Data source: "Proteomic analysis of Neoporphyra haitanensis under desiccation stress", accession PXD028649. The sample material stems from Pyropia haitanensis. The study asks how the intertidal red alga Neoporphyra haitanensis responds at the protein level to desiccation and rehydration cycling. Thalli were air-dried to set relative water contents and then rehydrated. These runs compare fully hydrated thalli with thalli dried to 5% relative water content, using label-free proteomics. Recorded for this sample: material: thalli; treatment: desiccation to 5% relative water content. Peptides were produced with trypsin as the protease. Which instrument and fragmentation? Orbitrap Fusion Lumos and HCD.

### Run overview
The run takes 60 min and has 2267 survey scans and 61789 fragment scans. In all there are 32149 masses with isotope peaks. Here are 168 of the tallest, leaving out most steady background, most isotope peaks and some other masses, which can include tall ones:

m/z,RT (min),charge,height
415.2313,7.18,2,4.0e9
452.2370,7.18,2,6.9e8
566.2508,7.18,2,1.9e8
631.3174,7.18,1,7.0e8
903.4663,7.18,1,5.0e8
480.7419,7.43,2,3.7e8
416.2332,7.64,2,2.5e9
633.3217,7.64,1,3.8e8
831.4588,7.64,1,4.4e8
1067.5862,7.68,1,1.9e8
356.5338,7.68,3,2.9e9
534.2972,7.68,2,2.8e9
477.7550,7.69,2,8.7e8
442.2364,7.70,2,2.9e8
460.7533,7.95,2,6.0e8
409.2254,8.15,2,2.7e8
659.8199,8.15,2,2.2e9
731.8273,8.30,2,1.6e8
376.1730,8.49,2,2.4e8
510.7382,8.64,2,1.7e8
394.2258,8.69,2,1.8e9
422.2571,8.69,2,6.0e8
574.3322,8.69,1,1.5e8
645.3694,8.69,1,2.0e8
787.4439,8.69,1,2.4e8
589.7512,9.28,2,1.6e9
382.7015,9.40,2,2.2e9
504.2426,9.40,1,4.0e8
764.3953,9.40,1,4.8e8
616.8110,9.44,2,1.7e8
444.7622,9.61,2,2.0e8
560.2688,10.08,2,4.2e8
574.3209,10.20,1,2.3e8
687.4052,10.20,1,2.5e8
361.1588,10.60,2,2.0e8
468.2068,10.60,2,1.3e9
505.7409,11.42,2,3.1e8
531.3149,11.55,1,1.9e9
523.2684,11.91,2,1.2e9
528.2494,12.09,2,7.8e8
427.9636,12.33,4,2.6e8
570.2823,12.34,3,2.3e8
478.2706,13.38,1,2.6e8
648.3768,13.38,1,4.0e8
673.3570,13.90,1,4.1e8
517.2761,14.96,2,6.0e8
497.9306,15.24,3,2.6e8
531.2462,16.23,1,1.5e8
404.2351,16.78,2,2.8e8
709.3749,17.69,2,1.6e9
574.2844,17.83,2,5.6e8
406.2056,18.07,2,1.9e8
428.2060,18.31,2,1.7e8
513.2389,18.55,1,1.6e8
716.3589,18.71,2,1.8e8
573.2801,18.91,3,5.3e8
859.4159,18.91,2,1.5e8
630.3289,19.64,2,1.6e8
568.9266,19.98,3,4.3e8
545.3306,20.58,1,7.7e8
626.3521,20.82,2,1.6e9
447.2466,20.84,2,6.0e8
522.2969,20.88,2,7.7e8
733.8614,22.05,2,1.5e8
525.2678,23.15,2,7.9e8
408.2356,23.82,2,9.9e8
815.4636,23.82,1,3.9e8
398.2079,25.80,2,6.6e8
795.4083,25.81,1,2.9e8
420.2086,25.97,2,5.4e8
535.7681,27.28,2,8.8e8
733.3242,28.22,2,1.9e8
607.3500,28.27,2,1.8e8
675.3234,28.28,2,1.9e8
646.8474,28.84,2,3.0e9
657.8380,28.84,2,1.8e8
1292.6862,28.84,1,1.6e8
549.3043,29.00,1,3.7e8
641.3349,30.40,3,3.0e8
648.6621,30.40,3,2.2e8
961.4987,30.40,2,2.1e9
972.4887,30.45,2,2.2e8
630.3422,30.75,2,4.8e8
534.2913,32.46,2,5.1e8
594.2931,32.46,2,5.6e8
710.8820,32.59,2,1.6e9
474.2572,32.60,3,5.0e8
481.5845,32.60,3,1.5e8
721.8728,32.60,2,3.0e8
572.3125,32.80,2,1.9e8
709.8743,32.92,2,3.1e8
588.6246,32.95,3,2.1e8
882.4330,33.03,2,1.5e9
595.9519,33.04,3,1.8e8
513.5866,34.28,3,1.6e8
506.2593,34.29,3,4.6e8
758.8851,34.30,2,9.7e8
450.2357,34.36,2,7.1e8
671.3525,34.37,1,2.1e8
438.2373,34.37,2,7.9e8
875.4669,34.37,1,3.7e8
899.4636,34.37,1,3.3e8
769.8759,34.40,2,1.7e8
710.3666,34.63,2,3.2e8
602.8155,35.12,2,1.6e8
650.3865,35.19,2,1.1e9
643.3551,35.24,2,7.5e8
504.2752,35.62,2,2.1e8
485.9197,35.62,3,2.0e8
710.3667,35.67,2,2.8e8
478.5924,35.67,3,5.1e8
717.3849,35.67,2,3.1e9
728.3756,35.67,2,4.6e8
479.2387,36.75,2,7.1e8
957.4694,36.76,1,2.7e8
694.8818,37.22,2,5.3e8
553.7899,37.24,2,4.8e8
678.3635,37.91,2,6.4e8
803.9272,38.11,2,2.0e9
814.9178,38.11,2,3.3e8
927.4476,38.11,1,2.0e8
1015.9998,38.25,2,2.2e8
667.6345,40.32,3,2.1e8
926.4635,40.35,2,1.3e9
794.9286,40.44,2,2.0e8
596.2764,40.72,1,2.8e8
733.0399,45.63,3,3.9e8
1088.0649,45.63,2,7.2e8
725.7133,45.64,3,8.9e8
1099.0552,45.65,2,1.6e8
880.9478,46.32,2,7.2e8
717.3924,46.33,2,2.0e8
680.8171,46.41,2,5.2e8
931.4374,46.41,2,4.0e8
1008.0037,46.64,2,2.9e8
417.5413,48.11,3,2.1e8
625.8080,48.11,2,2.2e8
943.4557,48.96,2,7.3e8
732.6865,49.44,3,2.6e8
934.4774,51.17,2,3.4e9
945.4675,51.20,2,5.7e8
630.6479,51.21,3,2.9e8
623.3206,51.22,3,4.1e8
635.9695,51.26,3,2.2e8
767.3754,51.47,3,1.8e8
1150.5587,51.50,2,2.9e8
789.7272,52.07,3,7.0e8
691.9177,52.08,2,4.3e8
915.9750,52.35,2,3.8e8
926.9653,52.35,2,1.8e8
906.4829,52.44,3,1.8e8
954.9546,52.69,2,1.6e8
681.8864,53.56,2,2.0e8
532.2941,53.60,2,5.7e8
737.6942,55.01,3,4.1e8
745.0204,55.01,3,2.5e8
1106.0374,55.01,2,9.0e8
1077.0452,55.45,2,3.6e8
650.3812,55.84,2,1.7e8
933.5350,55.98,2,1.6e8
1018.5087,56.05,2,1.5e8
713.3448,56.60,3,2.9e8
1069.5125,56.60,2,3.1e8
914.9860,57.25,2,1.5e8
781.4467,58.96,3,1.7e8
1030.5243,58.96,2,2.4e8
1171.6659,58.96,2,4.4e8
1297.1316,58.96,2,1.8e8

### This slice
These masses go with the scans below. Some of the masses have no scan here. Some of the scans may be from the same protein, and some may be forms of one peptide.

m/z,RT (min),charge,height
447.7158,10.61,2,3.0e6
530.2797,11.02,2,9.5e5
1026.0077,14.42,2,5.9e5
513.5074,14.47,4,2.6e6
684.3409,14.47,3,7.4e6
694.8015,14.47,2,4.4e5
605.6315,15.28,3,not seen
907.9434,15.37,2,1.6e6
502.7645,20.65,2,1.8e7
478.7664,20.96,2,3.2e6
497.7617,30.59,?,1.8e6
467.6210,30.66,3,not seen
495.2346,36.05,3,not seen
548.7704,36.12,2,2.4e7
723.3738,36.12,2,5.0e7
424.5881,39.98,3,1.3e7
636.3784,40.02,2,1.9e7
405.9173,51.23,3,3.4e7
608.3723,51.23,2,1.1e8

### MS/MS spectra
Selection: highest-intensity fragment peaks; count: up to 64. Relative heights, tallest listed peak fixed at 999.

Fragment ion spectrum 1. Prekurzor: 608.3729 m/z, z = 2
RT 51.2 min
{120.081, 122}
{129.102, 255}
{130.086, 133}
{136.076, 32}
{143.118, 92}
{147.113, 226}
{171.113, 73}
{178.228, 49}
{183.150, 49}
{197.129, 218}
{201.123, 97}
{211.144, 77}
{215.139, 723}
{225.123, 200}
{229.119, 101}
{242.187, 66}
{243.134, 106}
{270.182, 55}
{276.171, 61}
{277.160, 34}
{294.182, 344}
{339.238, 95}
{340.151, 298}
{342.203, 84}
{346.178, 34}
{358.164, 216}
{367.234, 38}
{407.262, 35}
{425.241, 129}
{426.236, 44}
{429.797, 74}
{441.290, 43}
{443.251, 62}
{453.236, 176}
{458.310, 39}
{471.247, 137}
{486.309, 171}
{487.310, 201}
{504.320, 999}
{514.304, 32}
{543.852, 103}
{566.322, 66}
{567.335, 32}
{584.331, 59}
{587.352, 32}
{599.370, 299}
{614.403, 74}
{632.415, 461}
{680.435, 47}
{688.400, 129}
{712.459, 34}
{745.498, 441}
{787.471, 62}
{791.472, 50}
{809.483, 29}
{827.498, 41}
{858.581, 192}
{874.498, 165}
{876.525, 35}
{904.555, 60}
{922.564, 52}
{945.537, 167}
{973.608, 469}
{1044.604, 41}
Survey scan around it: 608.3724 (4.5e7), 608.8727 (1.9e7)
Fragment ions: y1 147.113 | y2 294.182 | y3 407.262 | y4 504.320 | y5 632.415 | y6 745.498 | y7 858.581 | y7^2+ 429.797 | y8 973.608 | y8^2+ 487.310 | y9^2+ 543.852 | b2 243.134 | b3 358.164 | b4 471.247 | b5 584.331 | b7 809.483 | b8 922.564 | y1-18 129.102 | y1-17 130.086 | y2-18 276.171 | y4-18 486.309 | b2-18 225.123 | b3-18 340.151 | b4-18 453.236 | b5-18 566.322 | b7-18 791.472 | b8-18 904.555 | a2 215.139 | a4 443.251 | p-18^2+ 599.370 | internal-PI-28 183.150 | internal-LD-28 201.123 | internal-PI 211.144 | internal-LD 229.119 | internal-LK 242.187 | internal-LKP 339.238 | internal-LDL 342.203 | F immonium 120.081
Ranked matches:
- ELDLLKPIFK, confident
Protein: Uncharacterized protein (I4F81_006331, A0ACC3C0V2, Pyropia yezoensis)
Probable second peptide in the scan: GIVASVTEALVR (2+), giving b2 171.113 | b3 270.182 | y4 458.310 | y5 587.352 | y6 688.400 | y7 787.471 | y8 874.498 | y9 945.537 | y10 1044.604

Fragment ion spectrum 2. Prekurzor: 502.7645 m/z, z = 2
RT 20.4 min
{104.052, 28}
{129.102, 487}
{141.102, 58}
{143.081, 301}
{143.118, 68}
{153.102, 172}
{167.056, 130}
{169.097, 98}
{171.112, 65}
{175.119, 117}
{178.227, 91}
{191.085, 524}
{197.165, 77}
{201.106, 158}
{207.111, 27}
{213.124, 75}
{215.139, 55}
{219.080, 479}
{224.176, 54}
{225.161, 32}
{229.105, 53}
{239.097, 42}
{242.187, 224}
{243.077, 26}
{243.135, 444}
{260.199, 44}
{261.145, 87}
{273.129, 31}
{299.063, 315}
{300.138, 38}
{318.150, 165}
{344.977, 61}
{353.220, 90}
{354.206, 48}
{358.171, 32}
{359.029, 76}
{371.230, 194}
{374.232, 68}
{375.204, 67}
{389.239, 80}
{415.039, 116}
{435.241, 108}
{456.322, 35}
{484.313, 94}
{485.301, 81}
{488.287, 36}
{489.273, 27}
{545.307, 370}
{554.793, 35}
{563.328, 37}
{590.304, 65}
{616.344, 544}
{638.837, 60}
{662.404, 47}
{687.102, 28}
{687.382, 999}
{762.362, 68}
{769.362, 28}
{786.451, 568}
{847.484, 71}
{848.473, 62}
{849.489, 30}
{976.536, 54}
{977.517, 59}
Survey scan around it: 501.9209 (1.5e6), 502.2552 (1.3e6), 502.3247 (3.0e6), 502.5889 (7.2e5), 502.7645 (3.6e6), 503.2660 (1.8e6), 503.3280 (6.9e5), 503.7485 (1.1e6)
Fragment ions: y1 175.119 | y3 375.204 | y4 488.287 | y5 545.307 | y6 616.344 | y7 687.382 | y8 786.451 | b2 219.080 | b3 318.150 | y3-17 358.171 | b3-18 300.138 | a2 191.085 | internal-AA 143.081 | internal-VA-28 143.118 | internal-VA 171.112 | M immonium 104.052
Ranked matches:
- SMVAAGLAER, confident
Protein: Uncharacterized protein (I4F81_006331, A0ACC3C0V2, Pyropia yezoensis)

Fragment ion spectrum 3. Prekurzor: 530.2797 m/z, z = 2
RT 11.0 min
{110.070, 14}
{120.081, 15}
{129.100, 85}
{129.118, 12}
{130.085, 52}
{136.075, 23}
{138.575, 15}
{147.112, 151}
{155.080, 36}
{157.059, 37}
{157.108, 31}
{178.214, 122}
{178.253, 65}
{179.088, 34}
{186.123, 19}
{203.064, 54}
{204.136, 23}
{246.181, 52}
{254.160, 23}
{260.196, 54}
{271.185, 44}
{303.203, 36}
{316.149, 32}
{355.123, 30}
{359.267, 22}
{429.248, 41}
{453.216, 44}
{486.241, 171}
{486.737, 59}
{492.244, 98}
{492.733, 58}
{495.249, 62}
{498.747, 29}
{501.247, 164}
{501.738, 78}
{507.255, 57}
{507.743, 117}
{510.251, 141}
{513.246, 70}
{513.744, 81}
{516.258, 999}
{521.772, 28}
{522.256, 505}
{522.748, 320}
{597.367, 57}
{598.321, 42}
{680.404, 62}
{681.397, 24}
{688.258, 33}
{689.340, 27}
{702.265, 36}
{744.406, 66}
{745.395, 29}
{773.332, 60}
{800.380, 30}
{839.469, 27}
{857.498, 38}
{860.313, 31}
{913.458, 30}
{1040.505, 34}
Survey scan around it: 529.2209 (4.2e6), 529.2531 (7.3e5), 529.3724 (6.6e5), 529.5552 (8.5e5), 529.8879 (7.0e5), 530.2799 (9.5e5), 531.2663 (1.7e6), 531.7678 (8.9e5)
Fragment ions: y1 147.112 | y2 260.196 | y3 359.267 | y5 597.367 | y6 744.406 | y7 857.498 | y7^2+ 429.248 | b2 203.064 | b3 316.149 | b8 913.458 | y1-18 129.100 | y1-17 130.085 | y6-64 680.404 | y7-18 839.469 | p-17^2+ 521.772 | H immonium 110.070
Ranked matches:
- SDLM[Oxidation]THVIK, fairly confident
Protein: Uncharacterized protein (I4F81_006331, A0ACC3C0V2, Pyropia yezoensis)

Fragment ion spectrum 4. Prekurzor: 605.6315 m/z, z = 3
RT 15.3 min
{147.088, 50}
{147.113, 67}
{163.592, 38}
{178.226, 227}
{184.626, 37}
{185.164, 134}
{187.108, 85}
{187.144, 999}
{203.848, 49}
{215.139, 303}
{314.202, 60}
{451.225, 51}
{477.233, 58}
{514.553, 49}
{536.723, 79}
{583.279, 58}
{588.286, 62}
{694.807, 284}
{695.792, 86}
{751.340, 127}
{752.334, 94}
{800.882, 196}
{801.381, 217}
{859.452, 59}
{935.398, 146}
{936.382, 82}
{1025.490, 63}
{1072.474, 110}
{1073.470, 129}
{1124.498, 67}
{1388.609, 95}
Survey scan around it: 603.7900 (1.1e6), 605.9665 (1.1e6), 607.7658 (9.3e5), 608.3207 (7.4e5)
Fragment ions: y1 147.113 | y4 477.233 | y8 935.398 | y9 1072.474 | y9^2+ 536.723 | y12 1388.609 | y12^2+ 694.807 | y13^2+ 751.340 | y14^2+ 800.882 | b2 215.139 | b3 314.202 | a2 187.144 | internal-VS 187.108 | y14^2+ 13C 801.381 | y9 13C 1073.470
Ranked matches:
- TIVISTQHDDEVSNEK, fairly confident
Protein: Uncharacterized protein (I4F81_006331, A0ACC3C0V2, Pyropia yezoensis)

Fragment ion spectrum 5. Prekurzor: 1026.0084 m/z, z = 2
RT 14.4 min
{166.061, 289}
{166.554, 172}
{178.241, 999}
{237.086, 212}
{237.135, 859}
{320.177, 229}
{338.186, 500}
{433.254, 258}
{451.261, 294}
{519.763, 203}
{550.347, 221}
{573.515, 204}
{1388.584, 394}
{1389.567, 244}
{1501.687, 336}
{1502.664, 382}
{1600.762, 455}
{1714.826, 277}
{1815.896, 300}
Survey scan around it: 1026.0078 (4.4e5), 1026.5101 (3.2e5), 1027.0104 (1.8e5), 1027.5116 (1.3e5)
Fragment ions: y12 1388.584 | y13 1501.687 | y14 1600.762 | b2 237.135 | b3 338.186 | b4 451.261 | b3-18 320.177 | b4-18 433.254
Ranked matches:
- VHTIVISTQHDDEVSNEK, fairly confident
Protein: Uncharacterized protein (I4F81_006331, A0ACC3C0V2, Pyropia yezoensis)

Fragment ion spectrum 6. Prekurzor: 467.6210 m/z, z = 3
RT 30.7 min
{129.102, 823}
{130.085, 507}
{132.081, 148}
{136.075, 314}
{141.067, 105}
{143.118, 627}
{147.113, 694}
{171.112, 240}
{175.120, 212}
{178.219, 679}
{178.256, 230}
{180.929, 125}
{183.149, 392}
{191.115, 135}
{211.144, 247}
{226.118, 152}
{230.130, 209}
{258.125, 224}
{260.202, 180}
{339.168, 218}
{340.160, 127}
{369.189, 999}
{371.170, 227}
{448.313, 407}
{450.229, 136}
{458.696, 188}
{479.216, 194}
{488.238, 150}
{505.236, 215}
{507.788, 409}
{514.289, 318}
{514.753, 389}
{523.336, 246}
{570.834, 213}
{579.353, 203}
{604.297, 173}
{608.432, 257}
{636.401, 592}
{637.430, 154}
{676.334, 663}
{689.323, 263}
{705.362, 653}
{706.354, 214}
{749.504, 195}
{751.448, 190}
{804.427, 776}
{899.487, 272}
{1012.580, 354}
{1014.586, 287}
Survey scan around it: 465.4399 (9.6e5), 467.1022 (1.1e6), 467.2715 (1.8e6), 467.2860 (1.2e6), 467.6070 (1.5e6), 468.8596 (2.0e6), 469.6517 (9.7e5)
Fragment ions: y1 147.113 | y2 260.202 | y8^2+ 448.313 | y10^2+ 579.353 | b4 505.236 | b9^2+ 514.289 | b10^2+ 570.834 | y1-18 129.102 | y1-17 130.085 | b2-17 226.118
Ranked matches:
- KNFDLRPGVLIK isolated at M+1, fairly confident
Protein: Uncharacterized protein (I4F81_006331, A0ACC3C0V2, Pyropia yezoensis)

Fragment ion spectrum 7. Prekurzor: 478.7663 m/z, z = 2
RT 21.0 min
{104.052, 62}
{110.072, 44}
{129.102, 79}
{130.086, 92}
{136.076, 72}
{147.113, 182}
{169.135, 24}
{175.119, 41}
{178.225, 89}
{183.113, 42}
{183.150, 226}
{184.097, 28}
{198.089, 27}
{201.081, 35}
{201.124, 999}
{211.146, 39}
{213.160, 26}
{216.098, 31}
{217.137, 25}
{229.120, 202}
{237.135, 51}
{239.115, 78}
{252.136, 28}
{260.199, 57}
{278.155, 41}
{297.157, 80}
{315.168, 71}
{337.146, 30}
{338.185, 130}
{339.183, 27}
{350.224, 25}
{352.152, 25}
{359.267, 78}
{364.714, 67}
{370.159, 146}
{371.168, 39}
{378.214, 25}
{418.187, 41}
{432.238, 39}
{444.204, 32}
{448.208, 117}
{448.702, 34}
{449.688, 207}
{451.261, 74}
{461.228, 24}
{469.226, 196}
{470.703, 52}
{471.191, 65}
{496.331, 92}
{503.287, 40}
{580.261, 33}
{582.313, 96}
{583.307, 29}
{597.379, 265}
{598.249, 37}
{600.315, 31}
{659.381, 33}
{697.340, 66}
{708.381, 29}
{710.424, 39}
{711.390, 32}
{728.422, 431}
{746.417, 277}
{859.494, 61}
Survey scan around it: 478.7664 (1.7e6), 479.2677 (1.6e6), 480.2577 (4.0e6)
Compared with scan 3, the neutral mass is about 103.03 Da lighter. The peaks in common include scan 3's y1, y2, y3 and y5.
Fragment ions: y1 147.113 | y2 260.199 | y3 359.267 | y4 496.331 | y5 597.379 | y6 728.422 | y6^2+ 364.714 | b2 229.120 | b6 697.340 | y1-18 129.102 | y1-17 130.086 | y6-17 711.390 | b5-18 580.261 | a2 201.124 | internal-VI 213.160 | internal-HV 237.135 | internal-TH 239.115 | internal-THV 338.185 | internal-HVI 350.224 | internal-MTH 370.159 | internal-MTHV 469.226 | M immonium 104.052 | H immonium 110.072
Ranked matches:
- DLMTHVIK, confident
Protein: Uncharacterized protein (I4F81_006331, A0ACC3C0V2, Pyropia yezoensis)

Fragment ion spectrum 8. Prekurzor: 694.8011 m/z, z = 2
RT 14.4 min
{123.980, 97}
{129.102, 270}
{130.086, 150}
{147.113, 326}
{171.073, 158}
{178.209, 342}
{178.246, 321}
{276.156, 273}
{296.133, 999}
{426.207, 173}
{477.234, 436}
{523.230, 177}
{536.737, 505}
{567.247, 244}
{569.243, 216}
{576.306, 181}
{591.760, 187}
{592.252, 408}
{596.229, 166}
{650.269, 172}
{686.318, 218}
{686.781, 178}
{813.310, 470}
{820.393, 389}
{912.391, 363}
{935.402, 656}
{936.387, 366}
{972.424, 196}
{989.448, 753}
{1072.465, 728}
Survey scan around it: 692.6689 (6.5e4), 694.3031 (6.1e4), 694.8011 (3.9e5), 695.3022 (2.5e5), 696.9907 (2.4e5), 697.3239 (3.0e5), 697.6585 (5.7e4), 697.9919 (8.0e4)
Relative to scan 4, the neutral mass is about 426.29 Da lighter. The peaks in common include that scan's y1, y4, y8 and y9.
Fragment ions: y1 147.113 | y2 276.156 | y4 477.234 | y5 576.306 | y8 935.402 | y9 1072.465 | y9^2+ 536.737 | b5 569.243 | b7 813.310 | b8 912.391 | y1-18 129.102 | y1-17 130.086 | y10-18^2+ 591.760 | y10-17^2+ 592.252
Ranked matches:
- STQHDDEVSNEK, confident
Protein: Uncharacterized protein (I4F81_006331, A0ACC3C0V2, Pyropia yezoensis)

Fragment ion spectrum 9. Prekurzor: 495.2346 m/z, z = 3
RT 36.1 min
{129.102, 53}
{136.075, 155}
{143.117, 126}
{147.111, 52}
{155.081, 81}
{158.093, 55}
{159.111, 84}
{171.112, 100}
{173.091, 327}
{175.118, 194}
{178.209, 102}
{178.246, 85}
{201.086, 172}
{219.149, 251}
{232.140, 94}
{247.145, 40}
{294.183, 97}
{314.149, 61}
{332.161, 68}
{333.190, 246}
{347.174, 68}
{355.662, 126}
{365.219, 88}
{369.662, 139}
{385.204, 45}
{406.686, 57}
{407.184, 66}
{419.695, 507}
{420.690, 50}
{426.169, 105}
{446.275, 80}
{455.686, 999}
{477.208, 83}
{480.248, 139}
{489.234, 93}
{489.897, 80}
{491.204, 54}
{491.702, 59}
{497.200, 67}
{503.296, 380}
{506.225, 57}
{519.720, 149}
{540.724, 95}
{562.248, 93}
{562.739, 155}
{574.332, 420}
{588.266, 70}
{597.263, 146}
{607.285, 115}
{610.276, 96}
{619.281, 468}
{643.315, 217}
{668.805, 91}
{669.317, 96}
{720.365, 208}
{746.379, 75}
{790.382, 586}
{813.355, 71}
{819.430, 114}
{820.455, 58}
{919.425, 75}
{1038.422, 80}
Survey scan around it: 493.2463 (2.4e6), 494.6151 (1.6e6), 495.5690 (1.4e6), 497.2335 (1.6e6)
Fragment ions: y1 175.118 | y2 232.140 | y3 333.190 | y4 446.275 | y5 503.296 | y6 574.332 | y8 746.379 | y12^2+ 562.739 | y13^2+ 619.281 | y14^2+ 668.805 | b2 247.145 | b11 1038.422 | y1-17 158.093 | y10-17^2+ 497.200 | y13-18^2+ 610.276 | a2 219.149 | p-18^3+ 489.234
Ranked matches:
- FVIGGPEGDAGLTGR with a calcium ion in place of two protons (+37.947 Da); the site is not settled, fairly confident
Protein: Uncharacterized protein (I4F81_006331, A0ACC3C0V2, Pyropia yezoensis)

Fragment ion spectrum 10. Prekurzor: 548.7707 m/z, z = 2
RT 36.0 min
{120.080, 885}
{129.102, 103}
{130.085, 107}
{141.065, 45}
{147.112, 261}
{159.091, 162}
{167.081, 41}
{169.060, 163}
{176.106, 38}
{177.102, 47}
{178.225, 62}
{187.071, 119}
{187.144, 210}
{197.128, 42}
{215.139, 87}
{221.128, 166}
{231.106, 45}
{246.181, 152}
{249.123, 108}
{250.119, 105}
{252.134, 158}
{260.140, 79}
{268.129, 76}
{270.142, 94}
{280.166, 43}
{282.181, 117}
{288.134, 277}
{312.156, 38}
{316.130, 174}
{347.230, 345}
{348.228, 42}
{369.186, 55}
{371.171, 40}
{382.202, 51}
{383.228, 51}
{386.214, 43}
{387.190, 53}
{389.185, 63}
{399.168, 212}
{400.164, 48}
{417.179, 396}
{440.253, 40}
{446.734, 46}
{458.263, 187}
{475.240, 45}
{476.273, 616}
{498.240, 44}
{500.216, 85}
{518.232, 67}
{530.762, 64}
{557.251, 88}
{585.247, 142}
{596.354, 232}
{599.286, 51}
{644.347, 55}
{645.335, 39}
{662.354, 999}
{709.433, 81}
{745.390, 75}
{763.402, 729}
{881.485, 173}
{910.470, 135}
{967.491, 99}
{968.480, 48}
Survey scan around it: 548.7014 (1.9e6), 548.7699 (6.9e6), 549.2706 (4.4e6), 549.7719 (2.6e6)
Fragment ions: none
Ranked matches: unknown

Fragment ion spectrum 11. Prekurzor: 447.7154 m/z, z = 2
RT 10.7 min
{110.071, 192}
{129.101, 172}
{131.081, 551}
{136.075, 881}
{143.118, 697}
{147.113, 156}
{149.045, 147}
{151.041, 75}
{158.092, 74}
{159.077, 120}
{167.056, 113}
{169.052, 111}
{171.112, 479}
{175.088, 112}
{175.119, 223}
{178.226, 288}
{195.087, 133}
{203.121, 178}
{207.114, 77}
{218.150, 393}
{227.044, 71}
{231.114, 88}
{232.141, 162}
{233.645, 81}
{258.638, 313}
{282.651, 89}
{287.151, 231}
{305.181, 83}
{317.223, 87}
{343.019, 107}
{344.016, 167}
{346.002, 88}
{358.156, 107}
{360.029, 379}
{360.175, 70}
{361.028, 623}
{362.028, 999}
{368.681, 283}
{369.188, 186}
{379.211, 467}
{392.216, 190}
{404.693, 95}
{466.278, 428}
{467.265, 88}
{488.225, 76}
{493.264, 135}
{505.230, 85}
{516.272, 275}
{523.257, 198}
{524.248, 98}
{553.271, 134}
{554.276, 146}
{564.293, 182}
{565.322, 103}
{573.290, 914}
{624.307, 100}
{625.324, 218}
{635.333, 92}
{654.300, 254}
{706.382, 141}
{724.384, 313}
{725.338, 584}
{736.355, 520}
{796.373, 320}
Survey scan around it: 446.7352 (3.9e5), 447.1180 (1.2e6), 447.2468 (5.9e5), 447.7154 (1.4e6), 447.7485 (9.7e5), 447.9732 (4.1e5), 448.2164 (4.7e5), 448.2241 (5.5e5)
Fragment ions: y1 175.119 | y2 232.141 | y3 379.211 | y4 516.272 | y4^2+ 258.638 | y5 573.290 | y5^2+ 287.151 | y6 736.355 | y6^2+ 368.681 | b2 159.077 | y1-17 158.092 | a2 131.081 | H immonium 110.071 | Y immonium 136.075
Ranked matches:
- SAYGHFGR, confident
Protein: Uncharacterized protein (I4F81_006331, A0ACC3C0V2, Pyropia yezoensis)

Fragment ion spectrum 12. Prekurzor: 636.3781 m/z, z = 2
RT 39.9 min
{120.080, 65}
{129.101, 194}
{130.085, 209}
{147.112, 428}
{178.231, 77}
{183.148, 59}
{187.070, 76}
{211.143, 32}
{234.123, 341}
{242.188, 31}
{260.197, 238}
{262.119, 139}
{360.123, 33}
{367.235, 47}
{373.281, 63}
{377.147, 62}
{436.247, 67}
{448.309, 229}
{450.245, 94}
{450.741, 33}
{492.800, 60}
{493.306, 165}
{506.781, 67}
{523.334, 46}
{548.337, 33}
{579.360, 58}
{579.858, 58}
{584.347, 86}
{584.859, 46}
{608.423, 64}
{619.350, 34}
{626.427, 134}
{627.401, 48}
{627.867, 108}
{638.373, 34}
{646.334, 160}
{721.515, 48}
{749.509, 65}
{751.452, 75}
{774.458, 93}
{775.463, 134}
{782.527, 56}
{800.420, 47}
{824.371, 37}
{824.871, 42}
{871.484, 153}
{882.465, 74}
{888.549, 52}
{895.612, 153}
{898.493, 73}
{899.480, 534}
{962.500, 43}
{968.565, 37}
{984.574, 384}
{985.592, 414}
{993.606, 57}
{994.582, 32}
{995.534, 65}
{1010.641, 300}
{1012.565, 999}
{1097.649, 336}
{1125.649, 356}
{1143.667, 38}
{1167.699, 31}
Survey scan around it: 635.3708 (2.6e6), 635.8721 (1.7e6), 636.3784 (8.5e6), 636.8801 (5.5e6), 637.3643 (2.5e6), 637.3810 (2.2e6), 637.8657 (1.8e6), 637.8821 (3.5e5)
Fragment ions: y1 147.112 | y2 260.197 | y3 373.281 | y6 626.427 | y7 782.527 | y8 895.612 | y8^2+ 448.309 | y9 1010.641 | y10^2+ 579.360 | b2 262.119 | b3 377.147 | b5 646.334 | b7 800.420 | b8 899.480 | b8^2+ 450.245 | b9 1012.565 | b9^2+ 506.781 | b10 1125.649 | y1-18 129.101 | y1-17 130.085 | y2-18 242.188 | y9-17 993.606 | b3-17 360.123 | b9-17 995.534 | a2 234.123 | a8 871.484 | a10 1097.649 | p-17^2+ 627.867 | internal-PGVL 367.235 | F immonium 120.080 | y10^2+ 13C 579.858
Ranked matches:
- NFDLRPGVLIK, confident
Protein: Uncharacterized protein (I4F81_006331, A0ACC3C0V2, Pyropia yezoensis)

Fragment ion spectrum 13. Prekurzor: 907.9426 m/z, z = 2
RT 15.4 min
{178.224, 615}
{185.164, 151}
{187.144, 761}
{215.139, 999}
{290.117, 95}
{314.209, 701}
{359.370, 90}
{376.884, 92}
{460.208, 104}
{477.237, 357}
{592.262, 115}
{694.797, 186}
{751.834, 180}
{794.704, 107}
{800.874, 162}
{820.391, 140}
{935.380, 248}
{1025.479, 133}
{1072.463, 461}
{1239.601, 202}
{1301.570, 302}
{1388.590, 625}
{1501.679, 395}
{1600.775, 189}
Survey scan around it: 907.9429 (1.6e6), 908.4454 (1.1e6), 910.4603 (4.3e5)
The same neutral mass as scan 4, at another charge and at about the same time. The peaks in common include that scan's b2, b3, y4, y8, y9, y12, y12^2+ and y14^2+.
Fragment ions: y4 477.237 | y8 935.380 | y9 1072.463 | y11 1301.570 | y12 1388.590 | y12^2+ 694.797 | y13 1501.679 | y14 1600.775 | y14^2+ 800.874 | b2 215.139 | b3 314.209 | b11 1239.601 | y4-17 460.208 | a2 187.144
Ranked matches:
- TIVISTQHDDEVSNEK, confident
Protein: Uncharacterized protein (I4F81_006331, A0ACC3C0V2, Pyropia yezoensis)

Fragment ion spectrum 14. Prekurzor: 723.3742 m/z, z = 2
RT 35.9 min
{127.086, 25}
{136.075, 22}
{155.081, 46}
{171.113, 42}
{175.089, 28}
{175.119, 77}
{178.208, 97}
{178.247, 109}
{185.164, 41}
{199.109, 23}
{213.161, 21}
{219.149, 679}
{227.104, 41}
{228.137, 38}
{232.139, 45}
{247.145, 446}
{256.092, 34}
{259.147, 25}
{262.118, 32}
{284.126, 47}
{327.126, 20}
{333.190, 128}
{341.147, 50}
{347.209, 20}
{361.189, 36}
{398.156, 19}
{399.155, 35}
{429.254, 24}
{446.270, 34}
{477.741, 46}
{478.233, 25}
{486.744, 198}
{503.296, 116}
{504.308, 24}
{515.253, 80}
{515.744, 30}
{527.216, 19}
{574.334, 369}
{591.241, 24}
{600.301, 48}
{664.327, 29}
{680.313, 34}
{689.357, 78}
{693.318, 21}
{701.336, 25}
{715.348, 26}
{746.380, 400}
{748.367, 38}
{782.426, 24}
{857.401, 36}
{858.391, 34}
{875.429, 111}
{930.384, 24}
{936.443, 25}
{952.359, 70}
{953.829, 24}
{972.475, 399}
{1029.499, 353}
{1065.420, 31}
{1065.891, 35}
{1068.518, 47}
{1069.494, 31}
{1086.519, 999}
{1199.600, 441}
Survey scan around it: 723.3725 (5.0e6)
Compared with scan 9, the neutral mass is about 37.95 Da lighter. Shared peaks include scan 9's b2, y1, y2, y3, y4, y5, y6 and y8. Moved by the same mass, divided by the ion's charge: scan 9's y13^2+ to 600.301.
Fragment ions: y1 175.119 | y2 232.139 | y3 333.190 | y4 446.270 | y5 503.296 | y6 574.334 | y7 689.357 | y8 746.380 | y9 875.429 | y10 972.475 | y10^2+ 486.744 | y11 1029.499 | y11^2+ 515.253 | y12 1086.519 | y13 1199.600 | y13^2+ 600.301 | b2 247.145 | y4-17 429.254 | y9-18 857.401 | y9-17 858.391 | y10-18^2+ 477.741 | y10-17^2+ 478.233 | y12-18 1068.518 | y12-17 1069.494 | a2 219.149 | internal-GP-28 127.086 | internal-GP 155.081 | internal-IG 171.113 | internal-VI-28 185.164 | internal-PE-28 199.109 | internal-VI 213.161 | internal-PE 227.104 | internal-GPE 284.126 | internal-GGPE 341.147 | internal-PEGD 399.155
Ranked matches:
- FVIGGPEGDAGLTGR, confident
Protein: Uncharacterized protein (I4F81_006331, A0ACC3C0V2, Pyropia yezoensis)

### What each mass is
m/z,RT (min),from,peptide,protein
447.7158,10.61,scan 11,SAYGHFGR,Uncharacterized protein (A0ACC3C0V2)
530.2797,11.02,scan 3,SDLM[Oxidation]THVIK,Uncharacterized protein (A0ACC3C0V2)
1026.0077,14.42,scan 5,VHTIVISTQHDDEVSNEK,Uncharacterized protein (A0ACC3C0V2)
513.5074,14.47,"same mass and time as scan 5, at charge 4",VHTIVISTQHDDEVSNEK,Uncharacterized protein (A0ACC3C0V2)
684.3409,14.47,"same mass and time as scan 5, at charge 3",VHTIVISTQHDDEVSNEK,Uncharacterized protein (A0ACC3C0V2)
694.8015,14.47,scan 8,STQHDDEVSNEK,Uncharacterized protein (A0ACC3C0V2)
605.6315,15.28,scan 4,TIVISTQHDDEVSNEK,Uncharacterized protein (A0ACC3C0V2)
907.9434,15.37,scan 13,TIVISTQHDDEVSNEK,Uncharacterized protein (A0ACC3C0V2)
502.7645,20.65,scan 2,SMVAAGLAER,Uncharacterized protein (A0ACC3C0V2)
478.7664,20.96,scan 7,DLMTHVIK,Uncharacterized protein (A0ACC3C0V2)
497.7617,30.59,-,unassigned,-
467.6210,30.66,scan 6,KNFDLRPGVLIK isolated at M+1,Uncharacterized protein (A0ACC3C0V2)
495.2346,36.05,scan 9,"FVIGGPEGDAGLTGR plus a calcium ion in place of two protons (+37.947 Da), site not determined",Uncharacterized protein (A0ACC3C0V2)
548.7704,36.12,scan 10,unassigned,-
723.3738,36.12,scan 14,FVIGGPEGDAGLTGR,Uncharacterized protein (A0ACC3C0V2)
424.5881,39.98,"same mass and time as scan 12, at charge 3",NFDLRPGVLIK,Uncharacterized protein (A0ACC3C0V2)
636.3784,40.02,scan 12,NFDLRPGVLIK,Uncharacterized protein (A0ACC3C0V2)
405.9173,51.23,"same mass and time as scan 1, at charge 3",ELDLLKPIFK,Uncharacterized protein (A0ACC3C0V2)
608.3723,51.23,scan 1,ELDLLKPIFK,Uncharacterized protein (A0ACC3C0V2)

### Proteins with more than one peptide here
- Scans 1, 2, 3, 4, 5, 6, 7, 8, 9, 11, 12, 13 and 14: 11 peptides of Uncharacterized protein (I4F81_006331, A0ACC3C0V2, Pyropia yezoensis). These scans cover residues 192-209, 212-220, 242-256, 296-305, 343-364 and 367-374 of its 387 residues.